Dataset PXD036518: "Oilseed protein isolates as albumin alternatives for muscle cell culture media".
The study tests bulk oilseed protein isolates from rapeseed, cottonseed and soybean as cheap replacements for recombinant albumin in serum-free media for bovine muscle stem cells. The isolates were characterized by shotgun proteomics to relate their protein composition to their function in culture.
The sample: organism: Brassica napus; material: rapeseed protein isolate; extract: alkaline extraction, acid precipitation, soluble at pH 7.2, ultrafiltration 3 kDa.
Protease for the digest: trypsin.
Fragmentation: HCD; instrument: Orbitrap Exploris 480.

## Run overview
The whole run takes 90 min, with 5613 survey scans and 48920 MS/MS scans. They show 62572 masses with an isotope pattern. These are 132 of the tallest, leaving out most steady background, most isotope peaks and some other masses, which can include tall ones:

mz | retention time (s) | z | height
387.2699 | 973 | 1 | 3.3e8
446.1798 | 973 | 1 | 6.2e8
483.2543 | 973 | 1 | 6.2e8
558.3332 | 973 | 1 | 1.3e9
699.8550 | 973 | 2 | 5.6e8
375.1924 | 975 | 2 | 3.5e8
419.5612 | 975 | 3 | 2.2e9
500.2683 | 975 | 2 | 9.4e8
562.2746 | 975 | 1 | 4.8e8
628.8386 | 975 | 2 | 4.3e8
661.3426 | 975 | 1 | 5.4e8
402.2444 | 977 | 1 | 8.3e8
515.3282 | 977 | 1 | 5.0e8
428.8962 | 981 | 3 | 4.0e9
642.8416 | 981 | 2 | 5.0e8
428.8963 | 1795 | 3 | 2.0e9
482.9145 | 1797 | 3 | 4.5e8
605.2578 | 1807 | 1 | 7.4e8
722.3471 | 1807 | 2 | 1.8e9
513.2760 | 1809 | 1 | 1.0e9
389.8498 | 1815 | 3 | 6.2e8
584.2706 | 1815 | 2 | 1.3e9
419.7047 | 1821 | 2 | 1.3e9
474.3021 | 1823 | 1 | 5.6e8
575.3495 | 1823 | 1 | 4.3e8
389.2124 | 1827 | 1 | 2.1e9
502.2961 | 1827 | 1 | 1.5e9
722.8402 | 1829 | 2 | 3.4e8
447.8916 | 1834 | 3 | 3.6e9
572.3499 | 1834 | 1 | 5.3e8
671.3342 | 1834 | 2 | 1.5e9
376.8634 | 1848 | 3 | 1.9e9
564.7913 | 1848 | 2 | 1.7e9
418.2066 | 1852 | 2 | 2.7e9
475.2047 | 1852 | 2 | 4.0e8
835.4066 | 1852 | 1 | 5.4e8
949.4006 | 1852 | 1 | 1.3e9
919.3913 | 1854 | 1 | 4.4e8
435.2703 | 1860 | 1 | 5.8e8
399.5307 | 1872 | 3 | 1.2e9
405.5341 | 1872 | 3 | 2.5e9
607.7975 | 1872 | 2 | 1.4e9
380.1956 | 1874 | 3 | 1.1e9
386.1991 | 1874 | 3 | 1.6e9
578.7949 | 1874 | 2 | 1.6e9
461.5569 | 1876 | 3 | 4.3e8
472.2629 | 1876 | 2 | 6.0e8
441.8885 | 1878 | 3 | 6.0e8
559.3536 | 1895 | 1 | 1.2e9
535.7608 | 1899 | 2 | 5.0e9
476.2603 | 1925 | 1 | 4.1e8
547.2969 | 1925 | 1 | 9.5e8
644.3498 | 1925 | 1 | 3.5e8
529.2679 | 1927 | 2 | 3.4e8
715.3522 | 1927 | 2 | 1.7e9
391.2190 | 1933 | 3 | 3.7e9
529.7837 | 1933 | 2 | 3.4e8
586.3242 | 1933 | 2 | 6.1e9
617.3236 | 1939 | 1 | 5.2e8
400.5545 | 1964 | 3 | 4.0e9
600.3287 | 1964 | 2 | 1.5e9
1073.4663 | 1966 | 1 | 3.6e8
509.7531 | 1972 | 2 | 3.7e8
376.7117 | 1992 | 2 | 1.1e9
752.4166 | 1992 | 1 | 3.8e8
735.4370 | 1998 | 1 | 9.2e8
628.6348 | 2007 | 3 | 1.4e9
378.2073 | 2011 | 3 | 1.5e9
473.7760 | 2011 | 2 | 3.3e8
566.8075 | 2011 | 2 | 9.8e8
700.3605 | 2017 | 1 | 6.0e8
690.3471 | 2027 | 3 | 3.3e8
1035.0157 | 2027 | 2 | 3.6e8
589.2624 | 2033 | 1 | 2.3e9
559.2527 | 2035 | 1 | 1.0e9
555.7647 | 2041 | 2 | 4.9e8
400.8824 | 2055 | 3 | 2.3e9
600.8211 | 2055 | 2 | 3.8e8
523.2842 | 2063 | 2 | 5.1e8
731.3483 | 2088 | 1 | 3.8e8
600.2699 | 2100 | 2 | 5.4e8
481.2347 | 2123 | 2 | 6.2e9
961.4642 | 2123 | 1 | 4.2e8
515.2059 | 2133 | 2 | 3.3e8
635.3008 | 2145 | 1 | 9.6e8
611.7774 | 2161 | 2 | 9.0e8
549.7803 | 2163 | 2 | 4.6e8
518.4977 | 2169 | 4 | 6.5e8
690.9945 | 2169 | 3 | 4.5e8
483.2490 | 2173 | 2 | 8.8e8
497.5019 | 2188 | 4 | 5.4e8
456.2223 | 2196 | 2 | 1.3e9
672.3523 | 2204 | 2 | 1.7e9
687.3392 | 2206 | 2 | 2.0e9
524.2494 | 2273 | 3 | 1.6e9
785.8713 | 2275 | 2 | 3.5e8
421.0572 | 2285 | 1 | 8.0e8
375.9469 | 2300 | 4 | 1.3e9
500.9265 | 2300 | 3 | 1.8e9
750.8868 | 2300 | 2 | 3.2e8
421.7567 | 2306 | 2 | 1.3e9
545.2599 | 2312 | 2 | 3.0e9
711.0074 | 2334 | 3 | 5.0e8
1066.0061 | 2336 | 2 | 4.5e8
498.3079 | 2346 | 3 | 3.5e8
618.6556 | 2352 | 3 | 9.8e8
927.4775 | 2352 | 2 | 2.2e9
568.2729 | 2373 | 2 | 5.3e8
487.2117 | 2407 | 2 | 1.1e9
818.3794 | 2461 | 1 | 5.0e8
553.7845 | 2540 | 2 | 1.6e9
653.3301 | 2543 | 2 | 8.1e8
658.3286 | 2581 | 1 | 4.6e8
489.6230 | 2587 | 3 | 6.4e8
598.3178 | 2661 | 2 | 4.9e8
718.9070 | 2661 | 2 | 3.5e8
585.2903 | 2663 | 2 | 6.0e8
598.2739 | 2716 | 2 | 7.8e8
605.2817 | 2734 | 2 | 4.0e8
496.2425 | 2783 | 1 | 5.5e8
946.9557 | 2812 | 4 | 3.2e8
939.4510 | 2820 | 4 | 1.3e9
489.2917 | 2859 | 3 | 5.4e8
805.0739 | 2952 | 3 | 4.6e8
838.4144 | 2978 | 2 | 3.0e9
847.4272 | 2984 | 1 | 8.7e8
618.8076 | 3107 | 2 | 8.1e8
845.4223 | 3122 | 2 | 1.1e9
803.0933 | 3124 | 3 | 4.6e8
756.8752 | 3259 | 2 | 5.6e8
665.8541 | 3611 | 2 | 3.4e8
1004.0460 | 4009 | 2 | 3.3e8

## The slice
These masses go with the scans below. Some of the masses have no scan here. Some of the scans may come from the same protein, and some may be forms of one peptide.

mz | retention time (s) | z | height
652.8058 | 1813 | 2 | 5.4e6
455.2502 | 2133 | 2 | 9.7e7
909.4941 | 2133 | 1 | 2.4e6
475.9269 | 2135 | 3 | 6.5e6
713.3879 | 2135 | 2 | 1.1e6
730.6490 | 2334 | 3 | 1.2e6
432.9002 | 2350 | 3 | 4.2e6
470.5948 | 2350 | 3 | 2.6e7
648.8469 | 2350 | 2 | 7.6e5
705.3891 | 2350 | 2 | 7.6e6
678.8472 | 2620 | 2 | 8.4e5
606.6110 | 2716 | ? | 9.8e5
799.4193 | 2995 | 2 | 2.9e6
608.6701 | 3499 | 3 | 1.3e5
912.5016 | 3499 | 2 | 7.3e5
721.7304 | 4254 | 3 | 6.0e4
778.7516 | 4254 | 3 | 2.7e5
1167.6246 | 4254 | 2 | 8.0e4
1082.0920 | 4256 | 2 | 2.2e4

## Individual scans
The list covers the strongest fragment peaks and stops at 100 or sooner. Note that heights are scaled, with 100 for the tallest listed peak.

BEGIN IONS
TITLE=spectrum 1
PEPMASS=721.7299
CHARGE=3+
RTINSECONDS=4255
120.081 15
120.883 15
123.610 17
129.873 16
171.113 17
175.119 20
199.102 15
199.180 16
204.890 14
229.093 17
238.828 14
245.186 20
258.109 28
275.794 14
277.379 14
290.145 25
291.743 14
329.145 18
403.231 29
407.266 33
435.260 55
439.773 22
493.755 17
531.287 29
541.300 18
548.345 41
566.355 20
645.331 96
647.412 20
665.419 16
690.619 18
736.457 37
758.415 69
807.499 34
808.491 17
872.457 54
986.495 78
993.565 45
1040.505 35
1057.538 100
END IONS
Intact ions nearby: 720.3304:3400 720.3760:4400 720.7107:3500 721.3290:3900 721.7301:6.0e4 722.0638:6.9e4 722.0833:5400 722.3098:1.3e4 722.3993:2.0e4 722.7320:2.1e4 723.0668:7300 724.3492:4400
Possible sequences:
1) EPLILVAAADIANNLNQLDR | 99%
Source protein: Cruciferin CRU4 (CRU4, P33522)
Peak labels:
171.11 internal VA
175.12 y1
229.09 internal NN
258.11 internal AAD
290.15 y2
329.15 internal AAAD
403.23 y3
435.26 b4-H2O
493.76 y8++
531.29 y4
548.35 b5-H2O
566.36 b5
645.33 y5
647.41 b6-H2O
665.42 b6
736.46 b7
758.42 y6
807.50 b8
872.46 y7
986.50 y8
993.57 b10
1040.51 y9-NH3
1057.54 y9

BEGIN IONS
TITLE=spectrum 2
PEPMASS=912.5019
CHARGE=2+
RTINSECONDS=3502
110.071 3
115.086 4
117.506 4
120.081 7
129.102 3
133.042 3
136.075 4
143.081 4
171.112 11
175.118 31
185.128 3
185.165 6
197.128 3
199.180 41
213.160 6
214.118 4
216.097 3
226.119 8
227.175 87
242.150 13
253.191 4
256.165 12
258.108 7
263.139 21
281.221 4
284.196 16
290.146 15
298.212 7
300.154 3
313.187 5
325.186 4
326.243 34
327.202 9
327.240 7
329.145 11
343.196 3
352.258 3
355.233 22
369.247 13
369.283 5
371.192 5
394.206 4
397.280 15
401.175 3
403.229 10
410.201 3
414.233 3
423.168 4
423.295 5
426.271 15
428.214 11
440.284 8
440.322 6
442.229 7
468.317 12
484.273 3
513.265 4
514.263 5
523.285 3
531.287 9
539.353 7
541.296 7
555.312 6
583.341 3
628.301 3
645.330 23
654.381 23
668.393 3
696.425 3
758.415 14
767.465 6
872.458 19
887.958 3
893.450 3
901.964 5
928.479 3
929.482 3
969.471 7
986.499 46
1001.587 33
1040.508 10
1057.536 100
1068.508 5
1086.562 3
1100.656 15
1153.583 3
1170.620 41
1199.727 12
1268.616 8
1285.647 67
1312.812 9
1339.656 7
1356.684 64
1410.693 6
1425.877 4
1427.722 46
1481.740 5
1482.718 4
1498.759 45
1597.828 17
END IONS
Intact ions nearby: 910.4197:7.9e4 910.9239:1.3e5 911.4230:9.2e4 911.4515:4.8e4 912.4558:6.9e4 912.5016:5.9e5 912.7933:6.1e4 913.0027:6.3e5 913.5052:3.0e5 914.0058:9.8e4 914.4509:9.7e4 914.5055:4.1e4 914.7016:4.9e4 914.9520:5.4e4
Relative to scan 1, this peptide measures about 339.18 Da lighter. Recurring here: scan 1's y2, y3, y4, y5, y6, y7, y8 and y9. Shifted by that mass: scan 1's b5 to 227.18 (b2 here), b6 to 326.24 (b3 here), b7 to 397.28 (b4 here), b8 to 468.32 (b5 here), b10 to 654.38 (b7 here).
Possible sequences:
1) ILVAAADIANNLNQLDR | 99%
Source protein: Cruciferin CRU4 (CRU4, P33522)
Peak labels:
115.09 internal AA-CO
143.08 internal AA
171.11 internal VA
175.12 y1
185.13 internal IA
185.17 internal LV-CO
199.18 a2
213.16 internal LV
214.12 internal AAA
227.18 b2
242.15 internal QL
258.11 internal AAD
284.20 internal LVA
290.15 y2
300.15 internal ADI
313.19 internal VAAA
326.24 b3
329.15 internal AAAD
355.23 internal LVAA
369.28 a4
371.19 internal AADI
397.28 b4
403.23 y3
440.32 a5
468.32 b5
514.26 y4-NH3
531.29 y4
539.35 b6
628.30 y5-NH3
645.33 y5
654.38 b7
758.42 y6
767.47 b8
872.46 y7
969.47 y8-NH3
986.50 y8
1040.51 y9-NH3
1057.54 y9
1170.62 y10
1268.62 y11-NH3
1285.65 y11
1339.66 y12-NH3
1356.68 y12
1410.69 y13-NH3
1427.72 y13
1481.74 y14-NH3
1498.76 y14
1597.83 y15

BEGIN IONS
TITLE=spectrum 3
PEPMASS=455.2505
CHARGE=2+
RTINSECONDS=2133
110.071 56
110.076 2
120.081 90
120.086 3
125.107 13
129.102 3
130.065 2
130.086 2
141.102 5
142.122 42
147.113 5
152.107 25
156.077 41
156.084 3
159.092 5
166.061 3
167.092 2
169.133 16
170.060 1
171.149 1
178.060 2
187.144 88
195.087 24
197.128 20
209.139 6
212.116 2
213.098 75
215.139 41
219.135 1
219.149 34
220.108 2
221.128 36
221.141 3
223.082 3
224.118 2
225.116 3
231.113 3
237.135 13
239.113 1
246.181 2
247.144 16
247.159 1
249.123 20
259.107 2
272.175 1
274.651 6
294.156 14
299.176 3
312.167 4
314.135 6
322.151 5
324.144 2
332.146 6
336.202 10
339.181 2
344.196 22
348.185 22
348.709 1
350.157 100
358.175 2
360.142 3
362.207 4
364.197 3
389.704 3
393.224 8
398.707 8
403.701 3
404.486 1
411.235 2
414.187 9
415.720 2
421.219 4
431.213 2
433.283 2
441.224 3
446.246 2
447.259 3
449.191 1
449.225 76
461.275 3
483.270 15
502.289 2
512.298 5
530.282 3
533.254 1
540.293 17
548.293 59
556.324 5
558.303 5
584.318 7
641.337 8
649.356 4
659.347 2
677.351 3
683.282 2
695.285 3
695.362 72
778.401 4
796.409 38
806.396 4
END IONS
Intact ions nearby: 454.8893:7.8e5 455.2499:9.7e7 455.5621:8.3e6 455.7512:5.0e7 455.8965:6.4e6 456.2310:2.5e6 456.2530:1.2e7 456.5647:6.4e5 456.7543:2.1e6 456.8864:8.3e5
Possible sequences:
1) LTFVVHGH | 99%
Source protein: Cruciferin CRU4 (CRU4, P33522)
Peak labels:
110.07 H immonium
120.08 F immonium
156.08 y1
187.14 a2
195.09 y2-H2O
197.13 b2-H2O
209.14 internal VH-CO
213.10 y2
215.14 b2
219.15 internal FV-CO
221.13 internal TF-CO
225.12 y4++
231.11 internal TF-H2O
237.14 internal VH
247.14 internal FV
249.12 internal TF
274.65 y5++
294.16 internal VHG
332.15 y3-H2O
336.20 internal VVH
344.20 b3-H2O
348.19 y6++
350.16 y3
362.21 b3
389.70 y7-H2O++
393.22 internal VVHG
398.71 y7++
431.21 y4-H2O
433.28 a4
446.25 parent-H2O++
447.26 internal TFVV
449.23 y4
461.28 b4
483.27 internal FVVH
548.29 y5
695.36 y6
778.40 y7-H2O
796.41 y7

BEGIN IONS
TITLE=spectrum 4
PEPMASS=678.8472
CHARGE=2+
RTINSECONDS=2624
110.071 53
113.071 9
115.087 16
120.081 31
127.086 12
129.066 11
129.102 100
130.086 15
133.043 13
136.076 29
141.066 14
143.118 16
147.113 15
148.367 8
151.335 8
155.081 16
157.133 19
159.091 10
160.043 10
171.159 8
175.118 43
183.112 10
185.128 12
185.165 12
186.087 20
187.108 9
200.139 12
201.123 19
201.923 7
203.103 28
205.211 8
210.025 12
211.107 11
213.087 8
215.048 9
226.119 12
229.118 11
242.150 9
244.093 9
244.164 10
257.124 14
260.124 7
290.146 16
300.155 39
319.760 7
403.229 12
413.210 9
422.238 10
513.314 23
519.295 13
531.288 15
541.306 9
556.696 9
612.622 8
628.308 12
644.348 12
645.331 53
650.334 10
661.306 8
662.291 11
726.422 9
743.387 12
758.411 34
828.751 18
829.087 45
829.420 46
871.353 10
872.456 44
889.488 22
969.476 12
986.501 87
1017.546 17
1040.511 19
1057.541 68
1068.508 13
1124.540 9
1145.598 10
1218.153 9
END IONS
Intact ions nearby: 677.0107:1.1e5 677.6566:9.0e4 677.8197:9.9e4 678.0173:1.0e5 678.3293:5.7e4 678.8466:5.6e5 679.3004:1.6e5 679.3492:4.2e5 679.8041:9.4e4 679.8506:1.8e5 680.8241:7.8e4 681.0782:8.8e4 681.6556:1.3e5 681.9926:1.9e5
Against scan 2, the neutral mass is about 467.31 Da lighter. The peaks in common include scan 2's y2, y3, y4, y5, y6, y7, y8 and y9. Moved by the same mass: scan 2's b8 to 300.16 (b3 here).
Possible sequences:
1) ADIANNLNQLDR | 99%
Source protein: Cruciferin CRU4 (CRU4, P33522)
Peak labels:
175.12 y1
290.15 y2
300.16 b3
403.23 y3
413.21 internal IANN
531.29 y4
628.31 y5-NH3
645.33 y5
758.41 y6
872.46 y7
969.48 y8-NH3
986.50 y8
1040.51 y9-NH3
1057.54 y9

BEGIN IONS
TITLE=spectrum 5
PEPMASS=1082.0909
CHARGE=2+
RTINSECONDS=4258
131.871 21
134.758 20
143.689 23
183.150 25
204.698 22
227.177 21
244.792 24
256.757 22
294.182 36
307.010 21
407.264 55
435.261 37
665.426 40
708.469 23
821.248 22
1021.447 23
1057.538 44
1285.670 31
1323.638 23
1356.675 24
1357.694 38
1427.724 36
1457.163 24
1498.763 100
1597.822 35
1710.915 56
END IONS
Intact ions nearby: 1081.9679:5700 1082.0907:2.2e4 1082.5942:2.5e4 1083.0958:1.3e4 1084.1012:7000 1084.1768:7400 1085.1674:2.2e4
Relative to scan 2, the neutral mass is about 339.18 Da heavier. Recurring here: that scan's y9, y12, y13, y14 and y15. Moved by the same mass: scan 2's b3 to 665.43 (b6 here).
Possible sequences:
1) EPLILVAAADIANNLNQLDR | 90%
Source protein: Cruciferin CRU4 (CRU4, P33522)
Peak labels:
227.18 internal LI
435.26 b4-H2O
665.43 b6
1057.54 y9
1356.68 y12
1427.72 y13
1498.76 y14
1597.82 y15
1710.92 y16

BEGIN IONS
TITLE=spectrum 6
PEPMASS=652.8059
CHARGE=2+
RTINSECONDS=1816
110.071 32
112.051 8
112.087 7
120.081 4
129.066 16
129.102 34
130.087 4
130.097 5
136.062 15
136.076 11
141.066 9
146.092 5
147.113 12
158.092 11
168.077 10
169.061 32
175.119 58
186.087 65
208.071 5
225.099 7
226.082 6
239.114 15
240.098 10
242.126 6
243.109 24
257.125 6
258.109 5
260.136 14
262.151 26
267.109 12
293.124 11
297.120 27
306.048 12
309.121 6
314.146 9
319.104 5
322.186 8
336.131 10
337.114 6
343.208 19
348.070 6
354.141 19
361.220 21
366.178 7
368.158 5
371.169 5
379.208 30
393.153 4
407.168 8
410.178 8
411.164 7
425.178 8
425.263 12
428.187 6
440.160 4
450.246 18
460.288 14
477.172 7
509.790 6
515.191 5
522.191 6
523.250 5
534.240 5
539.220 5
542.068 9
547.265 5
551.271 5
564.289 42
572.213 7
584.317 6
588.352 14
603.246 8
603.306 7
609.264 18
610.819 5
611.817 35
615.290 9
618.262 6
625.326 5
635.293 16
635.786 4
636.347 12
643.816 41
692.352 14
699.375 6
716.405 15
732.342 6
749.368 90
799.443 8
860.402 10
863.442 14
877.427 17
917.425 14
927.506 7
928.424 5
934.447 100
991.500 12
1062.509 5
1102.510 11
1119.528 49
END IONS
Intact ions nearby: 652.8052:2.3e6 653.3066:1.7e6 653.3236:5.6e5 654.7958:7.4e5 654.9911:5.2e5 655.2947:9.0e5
Possible sequences:
1) GQGQGQGQGQGFR | 99%
Source protein: Cruciferin CRU4 (CRU4, P33522)
Peak labels:
112.09 R-NH3 immonium
120.08 F immonium
158.09 a2
168.08 b2-H2O
169.06 b2-NH3
175.12 y1
186.09 b2
225.10 b3-H2O
226.08 b3-NH3
243.11 b3
314.15 internal QGQ
322.19 y2
354.14 b4-NH3
371.17 b4
379.21 y3
410.18 b5-H2O
411.16 b5-NH3
428.19 b5
539.22 b6-NH3
547.27 y5-NH3
564.29 y5
692.35 y6
732.34 y7-NH3
749.37 y7
860.40 y8-NH3
877.43 y8
917.43 y9-NH3
934.45 y9
1062.51 y10
1102.51 y11-NH3
1119.53 y11

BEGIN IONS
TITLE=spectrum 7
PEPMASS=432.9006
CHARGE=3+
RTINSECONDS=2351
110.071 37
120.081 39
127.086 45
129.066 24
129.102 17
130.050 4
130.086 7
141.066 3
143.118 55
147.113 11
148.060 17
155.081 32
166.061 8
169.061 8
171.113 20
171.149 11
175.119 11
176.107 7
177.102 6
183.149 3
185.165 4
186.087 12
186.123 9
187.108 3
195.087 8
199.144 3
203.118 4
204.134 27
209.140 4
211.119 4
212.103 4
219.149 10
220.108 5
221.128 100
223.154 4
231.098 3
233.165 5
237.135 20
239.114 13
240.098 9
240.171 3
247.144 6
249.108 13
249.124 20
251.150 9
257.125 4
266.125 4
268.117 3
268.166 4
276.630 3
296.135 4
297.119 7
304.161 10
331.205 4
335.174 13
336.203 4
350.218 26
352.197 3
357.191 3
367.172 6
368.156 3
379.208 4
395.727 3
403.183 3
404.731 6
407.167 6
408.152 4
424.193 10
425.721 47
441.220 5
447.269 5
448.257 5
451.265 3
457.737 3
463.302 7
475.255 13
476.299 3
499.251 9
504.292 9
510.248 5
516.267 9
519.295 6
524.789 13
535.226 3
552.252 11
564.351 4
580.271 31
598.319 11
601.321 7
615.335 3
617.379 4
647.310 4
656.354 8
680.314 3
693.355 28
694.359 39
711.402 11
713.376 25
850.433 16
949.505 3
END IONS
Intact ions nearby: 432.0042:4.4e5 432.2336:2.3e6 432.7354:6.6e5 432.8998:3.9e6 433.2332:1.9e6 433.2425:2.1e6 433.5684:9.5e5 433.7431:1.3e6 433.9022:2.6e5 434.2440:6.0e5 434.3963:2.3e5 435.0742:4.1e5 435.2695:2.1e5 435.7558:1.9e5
Possible sequences:
1) TFVVHGHALMGK | 99%
Source protein: Cruciferin CRU4 (CRU4, P33522)
Peak labels:
110.07 H immonium
120.08 F immonium
129.10 y1-H2O
130.09 y1-NH3
147.11 y1
186.12 y2-H2O
187.11 y2-NH3
204.13 y2
221.13 a2
249.12 b2
266.13 internal GHA
335.17 y3
336.20 internal VVH
357.19 y7++
379.21 internal GHAL
403.18 internal HGHA
425.72 y8++
448.26 y4
475.26 y9++
519.30 y5
524.79 y10++
598.32 y11++
656.35 y6
713.38 y7
850.43 y8
949.51 y9

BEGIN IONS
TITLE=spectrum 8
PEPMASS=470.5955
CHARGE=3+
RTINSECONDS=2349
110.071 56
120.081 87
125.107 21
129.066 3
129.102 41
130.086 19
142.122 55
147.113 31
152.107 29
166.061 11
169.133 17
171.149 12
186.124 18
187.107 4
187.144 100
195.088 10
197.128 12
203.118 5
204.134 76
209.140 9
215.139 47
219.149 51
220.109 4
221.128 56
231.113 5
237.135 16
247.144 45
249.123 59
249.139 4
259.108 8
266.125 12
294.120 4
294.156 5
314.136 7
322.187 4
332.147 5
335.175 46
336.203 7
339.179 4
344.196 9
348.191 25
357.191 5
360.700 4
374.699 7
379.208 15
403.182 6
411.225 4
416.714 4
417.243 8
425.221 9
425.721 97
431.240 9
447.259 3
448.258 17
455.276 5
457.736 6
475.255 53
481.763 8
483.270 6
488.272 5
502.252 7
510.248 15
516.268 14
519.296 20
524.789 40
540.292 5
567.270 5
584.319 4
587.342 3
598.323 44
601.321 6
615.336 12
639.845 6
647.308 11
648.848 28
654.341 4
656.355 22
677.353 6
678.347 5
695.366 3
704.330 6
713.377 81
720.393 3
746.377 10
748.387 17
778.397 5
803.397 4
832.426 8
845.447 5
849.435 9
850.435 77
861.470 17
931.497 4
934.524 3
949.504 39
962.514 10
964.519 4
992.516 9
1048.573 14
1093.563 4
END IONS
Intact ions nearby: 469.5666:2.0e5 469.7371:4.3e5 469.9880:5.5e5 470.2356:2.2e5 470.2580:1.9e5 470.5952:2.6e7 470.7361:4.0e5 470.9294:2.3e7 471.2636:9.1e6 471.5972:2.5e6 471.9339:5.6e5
Compared with scan 7, this peptide measures about 113.08 Da heavier. The two peak together, so the shorter may have broken off the longer in the ion source. The peaks in common include scan 7's y7, y7++, y8, y8++, y9, y9++, y10++ and y11++.
Possible sequences:
1) LTFVVHGHALMGK | 99%
Source protein: Cruciferin CRU4 (CRU4, P33522)
Peak labels:
110.07 H immonium
120.08 F immonium
129.10 y1-H2O
130.09 y1-NH3
147.11 y1
186.12 y2-H2O
187.11 y2-NH3
187.14 a2
195.09 internal HG
197.13 b2-H2O
204.13 y2
209.14 internal VH-CO
215.14 b2
219.15 internal FV-CO
221.13 internal TF-CO
231.11 internal TF-H2O
237.14 internal VH
247.14 internal FV
249.12 internal TF
266.13 internal GHA
294.16 internal VHG
322.19 internal HAL
332.15 internal HGH
335.18 y3
336.20 internal VVH
344.20 b3-H2O
348.19 internal TFV
357.19 y7++
379.21 internal GHAL
403.18 internal HGHA
425.72 y8++
447.26 internal TFVV
448.26 y4
475.26 y9++
481.76 b9++
483.27 internal FVVH
519.30 y5
524.79 y10++
598.32 y11++
639.85 y12-H2O++
648.85 y12++
656.36 y6
713.38 y7
850.44 y8
934.52 a9
949.50 y9
962.51 b9
1048.57 y10

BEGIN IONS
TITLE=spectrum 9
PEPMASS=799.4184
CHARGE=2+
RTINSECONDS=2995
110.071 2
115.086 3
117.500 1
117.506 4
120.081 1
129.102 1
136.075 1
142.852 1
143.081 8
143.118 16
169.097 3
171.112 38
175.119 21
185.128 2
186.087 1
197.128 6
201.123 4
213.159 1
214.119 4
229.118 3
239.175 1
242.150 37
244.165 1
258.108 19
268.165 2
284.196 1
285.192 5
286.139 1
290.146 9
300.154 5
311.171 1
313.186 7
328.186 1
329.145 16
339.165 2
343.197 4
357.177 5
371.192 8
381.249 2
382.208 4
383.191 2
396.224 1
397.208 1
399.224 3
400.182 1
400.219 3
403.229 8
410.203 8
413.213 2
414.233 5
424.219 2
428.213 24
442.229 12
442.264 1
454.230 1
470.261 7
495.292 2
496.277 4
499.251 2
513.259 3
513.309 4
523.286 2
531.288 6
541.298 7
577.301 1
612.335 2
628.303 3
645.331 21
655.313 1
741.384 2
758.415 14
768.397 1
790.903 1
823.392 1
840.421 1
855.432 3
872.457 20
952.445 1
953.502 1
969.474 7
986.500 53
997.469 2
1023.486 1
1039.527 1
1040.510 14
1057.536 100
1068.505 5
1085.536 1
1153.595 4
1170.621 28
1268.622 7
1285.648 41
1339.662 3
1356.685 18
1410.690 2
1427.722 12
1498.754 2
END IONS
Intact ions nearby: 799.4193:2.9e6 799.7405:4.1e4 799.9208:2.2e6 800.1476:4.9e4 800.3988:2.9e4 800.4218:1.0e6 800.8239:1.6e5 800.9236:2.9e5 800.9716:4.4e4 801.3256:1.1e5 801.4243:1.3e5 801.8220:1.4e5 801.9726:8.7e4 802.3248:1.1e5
Relative to scan 2, this peptide measures about 226.17 Da lighter. Recurring here: that scan's y7, y8, y9, y10, y11, y12, y13 and y14. Moved by the same mass: that scan's b4 to 171.11 (b2 here), b5 to 242.15 (b3 here), b6 to 313.19 (b4 here), b7 to 428.21 (b5 here), b8 to 541.30 (b6 here).
Possible sequences:
1) VAAADIANNLNQLDR | 99%
Source protein: Cruciferin CRU4 (CRU4, P33522)
Peak labels:
115.09 internal AA-CO
143.08 internal AA
143.12 a2
171.11 b2
175.12 y1
185.13 internal IA
186.09 internal AN
201.12 internal DI-CO
214.12 internal AAA
229.12 internal DI
242.15 b3
258.11 internal AAD
285.19 a4
290.15 y2
300.15 internal ADI
313.19 b4
329.15 internal AAAD
357.18 internal QLD
371.19 internal AADI
400.22 a5
403.23 y3
410.20 b5-H2O
413.21 internal IANN
428.21 b5
523.29 b6-H2O
531.29 y4
541.30 b6
577.30 y10-NH3++
612.34 b7
628.30 y5-NH3
645.33 y5
741.38 y6-NH3
758.42 y6
790.90 parent-NH3++
823.39 b9-NH3
840.42 b9
855.43 y7-NH3
872.46 y7
953.50 b10
969.47 y8-NH3
986.50 y8
1039.53 y9-H2O
1040.51 y9-NH3
1057.54 y9
1153.60 y10-NH3
1170.62 y10
1268.62 y11-NH3
1285.65 y11
1339.66 y12-NH3
1356.69 y12
1410.69 y13-NH3
1427.72 y13
1498.75 y14

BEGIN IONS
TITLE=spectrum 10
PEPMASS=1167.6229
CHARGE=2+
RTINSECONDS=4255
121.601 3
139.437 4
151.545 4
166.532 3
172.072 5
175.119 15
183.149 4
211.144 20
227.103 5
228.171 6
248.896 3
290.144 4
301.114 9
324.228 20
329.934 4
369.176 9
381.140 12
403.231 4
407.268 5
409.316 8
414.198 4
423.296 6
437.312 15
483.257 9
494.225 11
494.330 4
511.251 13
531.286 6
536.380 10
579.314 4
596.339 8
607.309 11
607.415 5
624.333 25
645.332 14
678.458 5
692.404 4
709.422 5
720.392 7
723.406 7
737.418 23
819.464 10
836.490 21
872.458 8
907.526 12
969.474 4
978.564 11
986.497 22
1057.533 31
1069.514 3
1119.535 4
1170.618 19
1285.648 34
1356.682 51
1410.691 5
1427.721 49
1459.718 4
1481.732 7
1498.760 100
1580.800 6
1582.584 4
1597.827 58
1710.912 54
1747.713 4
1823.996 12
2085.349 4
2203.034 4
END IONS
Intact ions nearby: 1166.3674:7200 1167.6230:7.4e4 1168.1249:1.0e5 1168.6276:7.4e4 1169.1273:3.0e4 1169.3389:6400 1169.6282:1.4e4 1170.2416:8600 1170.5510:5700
Against scan 1, this peptide measures about 171.06 Da heavier. The two peak together, so the shorter may have broken off the longer in the ion source. Recurring here: that scan's y1, y2, y3, y4, y5, y7, y8 and y9. Shifted by that mass: that scan's b5 to 737.42 (b7 here), b6 to 836.49 (b8 here), b7 to 907.53 (b9 here), b8 to 978.56 (b10 here).
Possible sequences:
1) GNEPLILVAAADIANNLNQLDR | 99%
Source protein: Cruciferin CRU4 (CRU4, P33522)
Peak labels:
172.07 b2
175.12 y1
183.15 internal PL-CO
211.14 internal PL
227.10 internal EP
290.14 y2
301.11 b3
324.23 internal PLI
381.14 b4-NH3
403.23 y3
414.20 internal DIAN
437.31 internal PLIL
483.26 a5
494.23 b5-NH3
511.25 b5
531.29 y4
536.38 internal PLILV
596.34 a6
607.31 b6-NH3
607.42 internal PLILVA
624.33 b6
645.33 y5
709.42 a7
720.39 b7-NH3
737.42 b7
819.46 b8-NH3
836.49 b8
872.46 y7
907.53 b9
969.47 y8-NH3
978.56 b10
986.50 y8
1057.53 y9
1170.62 y10
1285.65 y11
1356.68 y12
1410.69 y13-NH3
1427.72 y13
1481.73 y14-NH3
1498.76 y14
1580.80 y15-NH3
1597.83 y15
1710.91 y16
1824.00 y17

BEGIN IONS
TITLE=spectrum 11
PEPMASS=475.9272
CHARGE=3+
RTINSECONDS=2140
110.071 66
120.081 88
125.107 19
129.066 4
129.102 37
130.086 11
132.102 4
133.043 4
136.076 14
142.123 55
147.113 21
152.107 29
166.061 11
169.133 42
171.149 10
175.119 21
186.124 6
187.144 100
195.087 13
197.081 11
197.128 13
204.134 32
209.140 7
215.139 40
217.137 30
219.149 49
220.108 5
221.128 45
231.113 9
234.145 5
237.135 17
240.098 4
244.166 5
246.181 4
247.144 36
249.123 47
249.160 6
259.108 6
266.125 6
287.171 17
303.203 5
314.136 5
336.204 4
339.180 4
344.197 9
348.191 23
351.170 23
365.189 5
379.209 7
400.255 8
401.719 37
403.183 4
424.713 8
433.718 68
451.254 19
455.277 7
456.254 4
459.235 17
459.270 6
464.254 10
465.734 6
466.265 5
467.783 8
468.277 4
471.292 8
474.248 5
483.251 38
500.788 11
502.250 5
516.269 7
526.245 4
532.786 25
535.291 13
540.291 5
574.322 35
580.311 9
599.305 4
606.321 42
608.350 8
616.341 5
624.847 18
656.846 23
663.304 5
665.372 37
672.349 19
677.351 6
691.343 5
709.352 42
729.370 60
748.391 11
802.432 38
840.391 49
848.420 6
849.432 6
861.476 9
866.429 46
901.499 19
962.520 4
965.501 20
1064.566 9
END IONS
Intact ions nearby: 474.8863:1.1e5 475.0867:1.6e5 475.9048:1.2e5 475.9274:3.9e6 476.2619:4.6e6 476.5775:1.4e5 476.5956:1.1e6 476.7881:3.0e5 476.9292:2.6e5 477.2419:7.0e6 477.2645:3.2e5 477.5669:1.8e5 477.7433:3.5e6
Relative to scan 8, the neutral mass is about 16.00 Da heavier. The peaks in common include scan 8's b2, b9, y1 and y2. Shifted by that mass: scan 8's y3 to 351.17, y4 to 464.25, y5 to 535.29, y6 to 672.35, y7 to 729.37.
Possible sequences:
1) LTFVVHGHALM[+15.9949]GK | 99%
Source protein: Cruciferin CRU4 (CRU4, P33522)
Peak labels:
110.07 H immonium
120.08 F immonium
129.10 y1-H2O
130.09 y1-NH3
147.11 y1
186.12 y2-H2O
187.14 a2
195.09 internal HG
197.13 b2-H2O
204.13 y2
209.14 internal VH-CO
215.14 b2
219.15 internal FV-CO
221.13 internal TF-CO
231.11 internal TF-H2O
237.14 internal VH
247.14 internal FV
249.12 internal TF
266.13 internal GHA
287.17 y3-CH4SO
336.20 internal VVH
344.20 b3-H2O
348.19 internal TFV
351.17 y3
365.19 y7++
379.21 internal GHAL
400.26 y4-CH4SO
401.72 y8-CH4SO++
403.18 internal HGHA
433.72 y8++
451.25 y9-CH4SO++
464.25 y4
471.29 y5-CH4SO
483.25 y9++
500.79 y10-CH4SO++
532.79 y10++
535.29 y5
574.32 y11-CH4SO++
606.32 y11++
608.35 y6-CH4SO
624.85 y12-CH4SO++
656.85 y12++
665.37 y7-CH4SO
672.35 y6
729.37 y7
802.43 y8-CH4SO
866.43 y8
901.50 y9-CH4SO
962.52 b9
965.50 y9
1064.57 y10

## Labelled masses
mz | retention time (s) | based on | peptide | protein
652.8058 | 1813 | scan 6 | GQGQGQGQGQGFR | CRU4
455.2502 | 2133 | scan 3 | LTFVVHGH | CRU4
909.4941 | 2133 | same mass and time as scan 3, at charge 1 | LTFVVHGH | CRU4
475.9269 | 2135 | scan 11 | LTFVVHGHALM[+15.9949]GK | CRU4
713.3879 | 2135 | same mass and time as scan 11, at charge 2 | LTFVVHGHALM[+15.9949]GK | CRU4
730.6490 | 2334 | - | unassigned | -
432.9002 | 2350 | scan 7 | TFVVHGHALMGK | CRU4
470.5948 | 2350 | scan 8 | LTFVVHGHALMGK | CRU4
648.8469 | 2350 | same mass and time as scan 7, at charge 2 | TFVVHGHALMGK | CRU4
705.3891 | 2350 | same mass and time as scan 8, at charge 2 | LTFVVHGHALMGK | CRU4
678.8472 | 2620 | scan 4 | ADIANNLNQLDR | CRU4
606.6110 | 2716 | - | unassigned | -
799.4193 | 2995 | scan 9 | VAAADIANNLNQLDR | CRU4
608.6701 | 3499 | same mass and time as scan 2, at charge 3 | ILVAAADIANNLNQLDR | CRU4
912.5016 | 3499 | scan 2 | ILVAAADIANNLNQLDR | CRU4
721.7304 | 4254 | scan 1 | EPLILVAAADIANNLNQLDR | CRU4
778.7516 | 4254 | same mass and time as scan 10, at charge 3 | GNEPLILVAAADIANNLNQLDR | CRU4
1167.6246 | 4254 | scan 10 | GNEPLILVAAADIANNLNQLDR | CRU4
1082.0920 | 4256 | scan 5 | EPLILVAAADIANNLNQLDR | CRU4

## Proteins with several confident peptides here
- Scans 1, 2, 3, 4, 5, 6, 7, 8, 9, 10 and 11: 9 peptides of Cruciferin CRU4 (CRU4, P33522). These scans cover residues 88-100, 124-136 and 165-186 of its 465 residues.